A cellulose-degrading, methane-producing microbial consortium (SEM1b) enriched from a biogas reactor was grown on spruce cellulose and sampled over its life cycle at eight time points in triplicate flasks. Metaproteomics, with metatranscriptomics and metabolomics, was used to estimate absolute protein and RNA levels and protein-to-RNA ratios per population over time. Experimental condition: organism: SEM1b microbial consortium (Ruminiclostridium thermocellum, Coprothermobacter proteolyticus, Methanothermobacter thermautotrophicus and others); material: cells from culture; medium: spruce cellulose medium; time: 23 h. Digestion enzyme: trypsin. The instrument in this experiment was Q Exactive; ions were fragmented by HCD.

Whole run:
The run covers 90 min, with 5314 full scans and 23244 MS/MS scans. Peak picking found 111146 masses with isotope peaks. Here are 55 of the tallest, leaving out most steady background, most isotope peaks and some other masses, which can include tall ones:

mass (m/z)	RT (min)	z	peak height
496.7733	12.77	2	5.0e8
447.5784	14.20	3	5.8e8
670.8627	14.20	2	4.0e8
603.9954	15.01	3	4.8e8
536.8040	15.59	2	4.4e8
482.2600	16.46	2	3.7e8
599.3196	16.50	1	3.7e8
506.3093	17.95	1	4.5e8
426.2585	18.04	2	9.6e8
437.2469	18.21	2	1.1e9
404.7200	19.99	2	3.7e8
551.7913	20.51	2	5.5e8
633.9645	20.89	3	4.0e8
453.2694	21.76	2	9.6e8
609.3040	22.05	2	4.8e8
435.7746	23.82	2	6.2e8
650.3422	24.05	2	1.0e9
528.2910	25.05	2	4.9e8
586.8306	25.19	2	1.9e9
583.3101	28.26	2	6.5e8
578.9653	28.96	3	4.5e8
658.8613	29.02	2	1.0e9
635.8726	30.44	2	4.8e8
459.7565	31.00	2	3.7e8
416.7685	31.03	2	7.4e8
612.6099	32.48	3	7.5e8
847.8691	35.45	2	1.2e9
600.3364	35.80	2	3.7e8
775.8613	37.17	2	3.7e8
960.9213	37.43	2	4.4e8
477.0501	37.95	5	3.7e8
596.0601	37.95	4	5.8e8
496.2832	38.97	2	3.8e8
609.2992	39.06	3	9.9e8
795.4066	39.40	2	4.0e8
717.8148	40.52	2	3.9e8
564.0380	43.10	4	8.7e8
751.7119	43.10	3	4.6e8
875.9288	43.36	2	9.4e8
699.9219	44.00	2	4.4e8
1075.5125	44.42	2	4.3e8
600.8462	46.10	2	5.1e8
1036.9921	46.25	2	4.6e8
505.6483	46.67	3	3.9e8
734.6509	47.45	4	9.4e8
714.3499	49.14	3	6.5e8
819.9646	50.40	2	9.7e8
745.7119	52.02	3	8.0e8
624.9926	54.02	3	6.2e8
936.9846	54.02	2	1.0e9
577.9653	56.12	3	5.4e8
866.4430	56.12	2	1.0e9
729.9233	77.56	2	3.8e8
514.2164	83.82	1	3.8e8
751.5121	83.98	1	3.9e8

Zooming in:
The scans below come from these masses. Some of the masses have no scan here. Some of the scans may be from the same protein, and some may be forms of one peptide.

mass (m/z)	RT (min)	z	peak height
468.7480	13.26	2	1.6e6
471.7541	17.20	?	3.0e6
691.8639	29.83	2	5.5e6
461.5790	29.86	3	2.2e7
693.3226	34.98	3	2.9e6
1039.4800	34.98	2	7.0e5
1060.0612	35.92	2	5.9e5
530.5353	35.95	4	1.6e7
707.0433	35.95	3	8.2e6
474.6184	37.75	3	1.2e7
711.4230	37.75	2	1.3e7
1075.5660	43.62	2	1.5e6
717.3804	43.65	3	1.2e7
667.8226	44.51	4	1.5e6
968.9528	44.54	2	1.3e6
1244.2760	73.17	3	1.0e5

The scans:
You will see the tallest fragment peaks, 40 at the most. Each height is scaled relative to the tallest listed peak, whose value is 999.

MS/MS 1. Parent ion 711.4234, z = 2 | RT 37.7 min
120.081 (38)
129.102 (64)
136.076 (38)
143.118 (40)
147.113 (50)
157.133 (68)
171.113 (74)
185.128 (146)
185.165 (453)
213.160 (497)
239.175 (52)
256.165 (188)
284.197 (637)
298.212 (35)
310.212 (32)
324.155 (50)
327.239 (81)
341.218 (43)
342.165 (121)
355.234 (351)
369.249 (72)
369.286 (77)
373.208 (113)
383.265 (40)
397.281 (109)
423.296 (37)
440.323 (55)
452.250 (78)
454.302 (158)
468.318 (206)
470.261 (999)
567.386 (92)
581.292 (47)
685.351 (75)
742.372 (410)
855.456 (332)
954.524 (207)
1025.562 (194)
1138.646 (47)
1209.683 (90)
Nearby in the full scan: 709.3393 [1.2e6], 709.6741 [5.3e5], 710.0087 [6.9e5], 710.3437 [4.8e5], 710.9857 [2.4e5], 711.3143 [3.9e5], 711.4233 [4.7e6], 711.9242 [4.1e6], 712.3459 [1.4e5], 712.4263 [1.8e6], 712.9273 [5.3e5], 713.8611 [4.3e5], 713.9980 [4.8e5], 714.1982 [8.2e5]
Peptide call: IVALAVIGSQPPEK
Match probability: 99%
Assigned peaks:
- y1, 147.113
- y3, 373.208
- y4, 470.261
- y6, 685.351
- y7, 742.372
- y8, 855.456
- y9, 954.524
- y10, 1025.562
- y11, 1138.646
- y12, 1209.683
- b2, 213.160
- b3, 284.197
- b4, 397.281
- b5, 468.318
- b6, 567.386
- y1-H2O, 129.102
- y4-H2O, 452.250
- y5-NH3, 581.292
- a2, 185.165
- a4, 369.286
- a5, 440.323
- internal-VA-CO, 143.118
- internal-AL-CO, 157.133
- internal-VA, 171.113
- internal-AL, 185.128
- internal-ALA, 256.165
- internal-PPE, 324.155
- internal-AVIG, 341.218
- internal-VALA, 355.234

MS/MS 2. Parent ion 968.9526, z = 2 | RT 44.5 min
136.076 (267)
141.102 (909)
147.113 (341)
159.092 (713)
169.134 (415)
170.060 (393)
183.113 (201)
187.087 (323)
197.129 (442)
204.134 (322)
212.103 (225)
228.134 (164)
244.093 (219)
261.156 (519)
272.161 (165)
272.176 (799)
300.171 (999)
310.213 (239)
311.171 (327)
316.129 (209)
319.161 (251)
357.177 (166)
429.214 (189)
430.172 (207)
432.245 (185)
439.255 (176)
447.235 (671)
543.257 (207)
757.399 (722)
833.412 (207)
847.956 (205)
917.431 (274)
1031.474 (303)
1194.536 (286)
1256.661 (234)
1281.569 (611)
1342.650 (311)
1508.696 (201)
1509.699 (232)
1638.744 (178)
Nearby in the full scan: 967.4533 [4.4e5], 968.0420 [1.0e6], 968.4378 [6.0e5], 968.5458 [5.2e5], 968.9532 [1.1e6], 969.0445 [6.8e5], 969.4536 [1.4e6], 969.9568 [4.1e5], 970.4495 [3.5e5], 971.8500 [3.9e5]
Peptide call: LWENLSYNC(cam)PNVWNK
Match probability: 98%
Assigned peaks:
- y1, 147.113
- y2, 261.156
- y3, 447.235
- y6, 757.399
- y7, 917.431
- y8, 1031.474
- y9, 1194.536
- y10, 1281.569
- y12, 1508.696
- b2, 300.171
- b3, 429.214
- b4, 543.257
- a2, 272.176
- internal-PN, 212.103
- internal-NL, 228.134
- internal-EN, 244.093
- internal-PNV, 311.171
- internal-WE, 316.129
- internal-ENL, 357.177
- internal-WEN, 430.172
- imm Y, 136.076
- imm W, 159.092
- y12 isotope, 1509.699

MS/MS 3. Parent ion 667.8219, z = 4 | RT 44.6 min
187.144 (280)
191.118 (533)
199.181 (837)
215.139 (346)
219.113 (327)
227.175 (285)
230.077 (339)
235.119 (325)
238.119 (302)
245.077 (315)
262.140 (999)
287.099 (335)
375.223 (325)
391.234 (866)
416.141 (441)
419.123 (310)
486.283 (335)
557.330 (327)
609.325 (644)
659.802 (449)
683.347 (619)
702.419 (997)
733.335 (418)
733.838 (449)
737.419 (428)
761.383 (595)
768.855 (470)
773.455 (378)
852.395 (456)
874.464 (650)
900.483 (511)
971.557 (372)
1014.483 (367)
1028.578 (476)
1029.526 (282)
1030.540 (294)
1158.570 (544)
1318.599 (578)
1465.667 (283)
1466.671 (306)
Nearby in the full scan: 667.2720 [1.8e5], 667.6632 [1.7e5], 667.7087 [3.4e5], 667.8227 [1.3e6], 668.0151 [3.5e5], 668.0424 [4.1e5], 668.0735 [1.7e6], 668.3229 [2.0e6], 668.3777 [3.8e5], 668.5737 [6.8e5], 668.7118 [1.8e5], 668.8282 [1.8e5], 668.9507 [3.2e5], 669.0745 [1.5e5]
Peptide call: IGNDEIKNTFAFC(cam)EEYKSFLDK
Match probability: 99%
Assigned peaks:
- y2, 262.140
- y3, 375.223
- y5, 609.325
- y6, 737.419
- y7, 900.483
- y8, 1029.526
- y9, 1158.570
- y10, 1318.599
- y10++, 659.802
- y11, 1465.667
- y11++, 733.335
- y12++, 768.855
- y21+++, 852.395
- internal-GND, 287.099
- internal-GNDE, 416.141
- internal-C(cam)EE, 419.123
- y11++ isotope, 733.838
- y11 isotope, 1466.671

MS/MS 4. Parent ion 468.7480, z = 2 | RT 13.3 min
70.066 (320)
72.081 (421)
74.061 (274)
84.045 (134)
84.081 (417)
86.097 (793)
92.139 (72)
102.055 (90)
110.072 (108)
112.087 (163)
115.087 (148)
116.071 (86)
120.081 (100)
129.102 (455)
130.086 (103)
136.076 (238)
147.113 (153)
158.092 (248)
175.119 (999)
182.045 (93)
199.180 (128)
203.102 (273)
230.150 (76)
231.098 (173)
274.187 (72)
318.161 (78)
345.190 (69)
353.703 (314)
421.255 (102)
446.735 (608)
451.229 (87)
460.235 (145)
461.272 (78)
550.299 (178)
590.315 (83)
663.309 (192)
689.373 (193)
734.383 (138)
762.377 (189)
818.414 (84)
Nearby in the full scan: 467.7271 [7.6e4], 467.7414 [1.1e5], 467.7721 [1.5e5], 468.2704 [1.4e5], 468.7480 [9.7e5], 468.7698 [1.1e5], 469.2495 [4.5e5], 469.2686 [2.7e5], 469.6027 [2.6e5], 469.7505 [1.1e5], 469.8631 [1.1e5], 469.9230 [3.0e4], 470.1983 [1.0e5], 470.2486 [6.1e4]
Peptide call: TEREFVR
Match probability: 99%
Assigned peaks:
- y1, 175.119
- y2, 274.187
- y3, 421.255
- y4, 550.299
- y5++, 353.703
- b2, 231.098
- b5, 663.309
- b6, 762.377
- y1-NH3, 158.092
- y5-NH3, 689.373
- y5-NH3++, 345.190
- y6-NH3, 818.414
- a1, 74.061
- a2, 203.102
- a6, 734.383
- p-NH3++, 460.235
- imm V, 72.081
- imm E-H2O, 84.045
- imm E, 102.055
- imm R-NH3, 112.087
- imm F, 120.081

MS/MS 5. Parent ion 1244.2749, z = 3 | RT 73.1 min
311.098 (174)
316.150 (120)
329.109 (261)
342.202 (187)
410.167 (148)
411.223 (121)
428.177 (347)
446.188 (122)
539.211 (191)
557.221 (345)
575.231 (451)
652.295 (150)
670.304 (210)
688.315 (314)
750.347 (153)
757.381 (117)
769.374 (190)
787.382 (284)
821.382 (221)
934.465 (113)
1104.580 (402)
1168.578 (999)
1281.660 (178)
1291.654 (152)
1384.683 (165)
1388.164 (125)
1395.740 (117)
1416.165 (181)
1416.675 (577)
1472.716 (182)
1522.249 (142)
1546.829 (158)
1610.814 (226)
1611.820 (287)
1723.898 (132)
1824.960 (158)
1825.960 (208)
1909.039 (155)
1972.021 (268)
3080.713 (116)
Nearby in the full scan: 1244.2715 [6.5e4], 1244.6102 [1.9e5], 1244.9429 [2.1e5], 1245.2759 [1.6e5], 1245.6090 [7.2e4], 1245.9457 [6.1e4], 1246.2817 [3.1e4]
Peptide call: DGSSVEIVIGEDENDTVFTITDLLPHLAAEQM(ox)QK
Match probability: 90%
Assigned peaks:
- y6, 750.347
- y7, 821.382
- y8, 934.465
- y10, 1168.578
- y11, 1281.660
- y14, 1610.814
- y15, 1723.898
- y16, 1824.960
- y17, 1972.021
- y25++, 1416.165
- y26++, 1472.716
- y27++, 1522.249
- b5, 446.188
- b6, 575.231
- b7, 688.315
- b8, 787.382
- y7-CH4SO, 757.381
- y10-CH4SO, 1104.580
- y14-CH4SO, 1546.829
- b4-H2O, 329.109
- b5-H2O, 428.177
- b6-H2O, 557.221
- b7-H2O, 670.304
- b8-H2O, 769.374
- internal-SVE, 316.150
- internal-VEI, 342.202
- y25++ isotope, 1416.675
- y14 isotope, 1611.820
- y16 isotope, 1825.960

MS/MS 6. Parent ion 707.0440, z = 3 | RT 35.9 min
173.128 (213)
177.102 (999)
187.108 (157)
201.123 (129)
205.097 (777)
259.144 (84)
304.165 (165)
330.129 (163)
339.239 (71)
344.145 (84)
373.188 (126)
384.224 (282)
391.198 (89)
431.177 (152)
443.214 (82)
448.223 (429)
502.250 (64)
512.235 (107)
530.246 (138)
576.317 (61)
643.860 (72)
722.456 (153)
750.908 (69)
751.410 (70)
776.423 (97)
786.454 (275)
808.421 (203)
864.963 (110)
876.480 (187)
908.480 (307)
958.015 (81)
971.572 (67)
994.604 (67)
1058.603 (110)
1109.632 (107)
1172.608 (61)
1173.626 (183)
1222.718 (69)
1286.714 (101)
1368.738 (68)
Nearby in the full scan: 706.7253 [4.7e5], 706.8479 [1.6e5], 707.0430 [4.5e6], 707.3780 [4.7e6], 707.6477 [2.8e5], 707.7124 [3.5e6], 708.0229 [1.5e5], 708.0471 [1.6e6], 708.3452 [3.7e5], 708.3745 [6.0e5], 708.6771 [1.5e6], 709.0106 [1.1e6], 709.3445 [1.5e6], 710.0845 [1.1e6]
Peptide call: GFVSIDDVIDSGKPLKPGM(ox)K
Match probability: 99%
Assigned peaks:
- y4, 448.223
- y5, 576.317
- y7, 786.454
- y9, 971.572
- y10, 1058.603
- y11, 1173.626
- y12, 1286.714
- y12++, 643.860
- y14++, 750.908
- y15++, 808.421
- y16++, 864.963
- y17++, 908.480
- y18++, 958.015
- b2, 205.097
- b3, 304.165
- b4, 391.198
- y4-CH4SO, 384.224
- y7-CH4SO, 722.456
- y10-CH4SO, 994.604
- y11-CH4SO, 1109.632
- y12-CH4SO, 1222.718
- y15-CH4SO++, 776.423
- y17-CH4SO++, 876.480
- b4-H2O, 373.188
- a2, 177.102
- internal-SI-CO, 173.128
- internal-VS, 187.108
- internal-SI, 201.123
- internal-DDV, 330.129
- internal-KPL, 339.239
- internal-IDD, 344.145
- internal-SIDD, 431.177
- internal-IDDV, 443.214
- y14++ isotope, 751.410

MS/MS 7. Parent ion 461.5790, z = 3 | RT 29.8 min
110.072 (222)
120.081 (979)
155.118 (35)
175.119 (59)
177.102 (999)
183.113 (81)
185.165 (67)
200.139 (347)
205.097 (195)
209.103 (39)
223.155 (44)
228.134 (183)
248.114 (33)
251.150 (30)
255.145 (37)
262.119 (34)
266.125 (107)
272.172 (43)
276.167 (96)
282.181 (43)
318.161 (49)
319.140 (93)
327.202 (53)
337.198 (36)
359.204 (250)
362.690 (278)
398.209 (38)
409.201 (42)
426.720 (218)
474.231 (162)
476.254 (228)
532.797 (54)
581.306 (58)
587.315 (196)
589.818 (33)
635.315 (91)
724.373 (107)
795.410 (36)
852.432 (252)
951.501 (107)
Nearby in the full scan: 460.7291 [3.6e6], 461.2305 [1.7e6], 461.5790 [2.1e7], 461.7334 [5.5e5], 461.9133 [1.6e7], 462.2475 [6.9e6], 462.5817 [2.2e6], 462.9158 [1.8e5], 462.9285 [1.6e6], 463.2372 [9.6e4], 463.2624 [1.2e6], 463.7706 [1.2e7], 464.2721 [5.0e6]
Peptide call: GFNLVGAHIDSPR
Match probability: 99%
Assigned peaks:
- y1, 175.119
- y2, 272.172
- y3, 359.204
- y4, 474.231
- y5, 587.315
- y6, 724.373
- y6++, 362.690
- y7, 795.410
- y7++, 398.209
- y8, 852.432
- y8++, 426.720
- y9, 951.501
- y9++, 476.254
- y10++, 532.797
- y11++, 589.818
- b2, 205.097
- b3, 319.140
- y2-NH3, 255.145
- y11-NH3++, 581.306
- a2, 177.102
- internal-NL-CO, 200.139
- internal-AH, 209.103
- internal-HI-CO, 223.155
- internal-NL, 228.134
- internal-HI, 251.150
- internal-FN, 262.119
- internal-GAH, 266.125
- internal-NLV, 327.202
- imm H, 110.072
- imm F, 120.081

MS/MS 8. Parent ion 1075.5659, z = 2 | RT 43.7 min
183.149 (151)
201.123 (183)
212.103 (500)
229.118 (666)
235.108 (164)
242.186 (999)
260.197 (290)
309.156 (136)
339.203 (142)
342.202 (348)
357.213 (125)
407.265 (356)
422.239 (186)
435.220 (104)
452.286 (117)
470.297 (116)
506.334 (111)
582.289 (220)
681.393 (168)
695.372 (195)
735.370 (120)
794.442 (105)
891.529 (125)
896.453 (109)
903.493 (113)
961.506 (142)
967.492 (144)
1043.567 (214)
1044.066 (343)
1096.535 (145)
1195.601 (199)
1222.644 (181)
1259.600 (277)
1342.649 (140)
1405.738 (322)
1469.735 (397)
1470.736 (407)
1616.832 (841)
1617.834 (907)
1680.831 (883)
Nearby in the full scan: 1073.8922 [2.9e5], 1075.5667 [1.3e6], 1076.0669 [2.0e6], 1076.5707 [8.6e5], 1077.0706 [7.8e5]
Peptide call: IDLKPNPIYEANEM(ox)VFLK
Match probability: 99%
Assigned peaks:
- y2, 260.197
- y3, 407.265
- y4, 506.334
- y7, 896.453
- y8, 967.492
- y9, 1096.535
- y10, 1259.600
- y12, 1469.735
- y12++, 735.370
- y14, 1680.831
- y16++, 961.506
- b2, 229.118
- b3, 342.202
- b4, 470.297
- b6, 681.393
- b8, 891.529
- y2-H2O, 242.186
- y8-CH4SO, 903.493
- y10-CH4SO, 1195.601
- y12-CH4SO, 1405.738
- y14-CH4SO, 1616.832
- b4-H2O, 452.286
- a2, 201.123
- p-CH4SO++, 1043.567
- internal-PN, 212.103
- internal-PNP, 309.156
- internal-DLK, 357.213
- internal-PNPI, 422.239
- p-CH4SO++ isotope, 1044.066
- y12 isotope, 1470.736
- y14-CH4SO isotope, 1617.834

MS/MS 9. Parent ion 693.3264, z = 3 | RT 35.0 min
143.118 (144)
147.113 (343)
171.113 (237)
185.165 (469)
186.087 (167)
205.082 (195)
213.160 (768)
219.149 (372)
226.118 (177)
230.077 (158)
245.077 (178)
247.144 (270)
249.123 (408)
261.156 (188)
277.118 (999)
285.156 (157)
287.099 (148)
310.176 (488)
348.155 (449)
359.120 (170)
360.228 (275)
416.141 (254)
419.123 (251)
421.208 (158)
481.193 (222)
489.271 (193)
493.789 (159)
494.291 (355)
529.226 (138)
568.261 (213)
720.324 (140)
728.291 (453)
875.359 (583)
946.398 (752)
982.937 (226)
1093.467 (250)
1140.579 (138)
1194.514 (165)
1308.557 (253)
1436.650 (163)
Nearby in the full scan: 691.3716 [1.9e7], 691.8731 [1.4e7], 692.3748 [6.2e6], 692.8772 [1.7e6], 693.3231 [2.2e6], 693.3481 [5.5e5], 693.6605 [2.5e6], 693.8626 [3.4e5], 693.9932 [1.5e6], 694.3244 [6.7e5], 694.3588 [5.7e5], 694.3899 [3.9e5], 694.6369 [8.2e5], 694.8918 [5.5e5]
Against scan 3, this peptide measures about 590.30 Da lighter. Shifted by that mass: scan 3's y6 to 147.113 (y1 here), y7 to 310.176 (y2 here), y9 to 568.261 (y4 here), y10 to 728.291 (y5 here), y11 to 875.359 (y6 here).
Peptide call: IGNDEIKNTFAFC(cam)EEYK
Match probability: 99%
Assigned peaks:
- y1, 147.113
- y2, 310.176
- y4, 568.261
- y5, 728.291
- y6, 875.359
- y7, 946.398
- y8, 1093.467
- y9, 1194.514
- y10, 1308.557
- y11, 1436.650
- y16++, 982.937
- b2, 171.113
- b3, 285.156
- b5, 529.226
- y3-H2O, 421.208
- a2, 143.118
- internal-GND, 287.099
- internal-NDE, 359.120
- internal-GNDE, 416.141
- internal-C(cam)EE, 419.123

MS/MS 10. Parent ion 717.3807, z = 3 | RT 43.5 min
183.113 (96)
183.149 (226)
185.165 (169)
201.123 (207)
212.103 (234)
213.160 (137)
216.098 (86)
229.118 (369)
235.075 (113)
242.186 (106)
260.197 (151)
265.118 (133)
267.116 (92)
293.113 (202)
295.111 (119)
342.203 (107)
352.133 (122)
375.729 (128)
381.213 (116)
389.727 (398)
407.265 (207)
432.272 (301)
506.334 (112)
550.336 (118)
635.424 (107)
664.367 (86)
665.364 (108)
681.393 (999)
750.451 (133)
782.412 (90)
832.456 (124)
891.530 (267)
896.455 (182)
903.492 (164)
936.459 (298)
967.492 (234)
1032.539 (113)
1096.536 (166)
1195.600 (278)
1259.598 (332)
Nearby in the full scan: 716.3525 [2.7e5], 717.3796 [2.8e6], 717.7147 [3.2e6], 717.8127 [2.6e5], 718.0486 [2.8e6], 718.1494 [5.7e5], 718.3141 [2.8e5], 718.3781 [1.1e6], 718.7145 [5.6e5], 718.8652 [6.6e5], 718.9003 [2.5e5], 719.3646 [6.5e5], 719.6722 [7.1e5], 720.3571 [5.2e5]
The same neutral mass as scan 8, in a different charge state and at about the same time. Shared peaks include scan 8's b8, y2, y3, y4, y7, y8, y9 and y10.
Peptide call: IDLKPNPIYEANEM(ox)VFLK
Match probability: 99%
Assigned peaks:
- y2, 260.197
- y3, 407.265
- y4, 506.334
- y6, 782.412
- y7, 896.455
- y8, 967.492
- y9, 1096.536
- y10, 1259.598
- b2, 229.118
- b3, 342.203
- b6, 681.393
- b7++, 389.727
- b8, 891.530
- y2-H2O, 242.186
- y7-CH4SO, 832.456
- y8-CH4SO, 903.492
- y9-CH4SO, 1032.539
- y10-CH4SO, 1195.600
- b6-NH3, 664.367
- b7-NH3++, 381.213
- a2, 201.123
- internal-PN, 212.103
- internal-YE-CO, 265.118
- internal-YE, 293.113

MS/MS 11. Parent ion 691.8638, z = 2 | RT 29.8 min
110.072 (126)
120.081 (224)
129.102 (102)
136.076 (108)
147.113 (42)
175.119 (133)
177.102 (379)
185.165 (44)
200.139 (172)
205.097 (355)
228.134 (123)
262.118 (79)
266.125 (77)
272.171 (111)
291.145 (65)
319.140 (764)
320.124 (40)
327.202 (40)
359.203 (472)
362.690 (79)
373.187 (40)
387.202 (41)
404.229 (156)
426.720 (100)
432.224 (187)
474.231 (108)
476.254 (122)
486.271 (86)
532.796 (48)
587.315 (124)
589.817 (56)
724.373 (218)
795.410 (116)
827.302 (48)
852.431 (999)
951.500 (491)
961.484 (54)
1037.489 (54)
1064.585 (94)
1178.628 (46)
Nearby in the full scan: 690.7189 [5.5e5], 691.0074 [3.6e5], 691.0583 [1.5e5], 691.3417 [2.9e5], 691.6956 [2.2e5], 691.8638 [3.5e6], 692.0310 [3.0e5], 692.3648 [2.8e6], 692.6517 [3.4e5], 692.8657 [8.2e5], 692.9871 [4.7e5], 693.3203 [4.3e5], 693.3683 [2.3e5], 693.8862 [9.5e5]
The same neutral mass as scan 7, in a different charge state and at about the same time. Recurring here: scan 7's y6++, y7, y8, y8++, y9, y9++, y10++ and y11++.
Peptide call: GFNLVGAHIDSPR
Match probability: 99%
Assigned peaks:
- y1, 175.119
- y2, 272.171
- y3, 359.203
- y4, 474.231
- y5, 587.315
- y6, 724.373
- y6++, 362.690
- y7, 795.410
- y8, 852.431
- y8++, 426.720
- y9, 951.500
- y9++, 476.254
- y10, 1064.585
- y10++, 532.796
- y11, 1178.628
- y11++, 589.817
- b2, 205.097
- b3, 319.140
- b4, 432.224
- a2, 177.102
- a3, 291.145
- a4, 404.229
- internal-NL-CO, 200.139
- internal-NL, 228.134
- internal-FN, 262.118
- internal-GAH, 266.125
- internal-NLV, 327.202
- imm H, 110.072
- imm F, 120.081

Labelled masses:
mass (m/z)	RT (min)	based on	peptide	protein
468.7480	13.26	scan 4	TEREFVR	M18 family aminopeptidase (A3DDD2)
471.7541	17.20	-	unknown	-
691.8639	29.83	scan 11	GFNLVGAHIDSPR	M18 family aminopeptidase (A3DDD2)
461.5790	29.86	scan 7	GFNLVGAHIDSPR	M18 family aminopeptidase (A3DDD2)
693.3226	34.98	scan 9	IGNDEIKNTFAFC(cam)EEYK	M18 family aminopeptidase (A3DDD2)
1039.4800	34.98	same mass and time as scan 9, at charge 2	IGNDEIKNTFAFC(cam)EEYK	M18 family aminopeptidase (A3DDD2)
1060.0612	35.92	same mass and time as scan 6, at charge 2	GFVSIDDVIDSGKPLKPGM(ox)K	M18 family aminopeptidase (A3DDD2)
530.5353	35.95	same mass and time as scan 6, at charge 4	GFVSIDDVIDSGKPLKPGM(ox)K	M18 family aminopeptidase (A3DDD2)
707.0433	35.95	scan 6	GFVSIDDVIDSGKPLKPGM(ox)K	M18 family aminopeptidase (A3DDD2)
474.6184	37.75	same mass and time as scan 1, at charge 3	IVALAVIGSQPPEK	M18 family aminopeptidase (A3DDD2)
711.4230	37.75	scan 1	IVALAVIGSQPPEK	M18 family aminopeptidase (A3DDD2)
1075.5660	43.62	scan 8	IDLKPNPIYEANEM(ox)VFLK	M18 family aminopeptidase (A3DDD2)
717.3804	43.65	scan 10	IDLKPNPIYEANEM(ox)VFLK	M18 family aminopeptidase (A3DDD2)
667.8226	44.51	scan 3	IGNDEIKNTFAFC(cam)EEYKSFLDK	M18 family aminopeptidase (A3DDD2)
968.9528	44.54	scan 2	LWENLSYNC(cam)PNVWNK	M18 family aminopeptidase (A3DDD2)
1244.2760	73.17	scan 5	DGSSVEIVIGEDENDTVFTITDLLPHLAAEQM(ox)QK	M18 family aminopeptidase (A3DDD2)

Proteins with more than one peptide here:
- Scans 1, 2, 3, 4, 5, 6, 7, 8, 9, 10 and 11: 9 peptides of M18 family aminopeptidase (Cthe_0726, A3DDD2, Acetivibrio thermocellus). These scans cover residues 33-69, 72-78, 88-107, 116-160 and 187-220 of its 500 residues.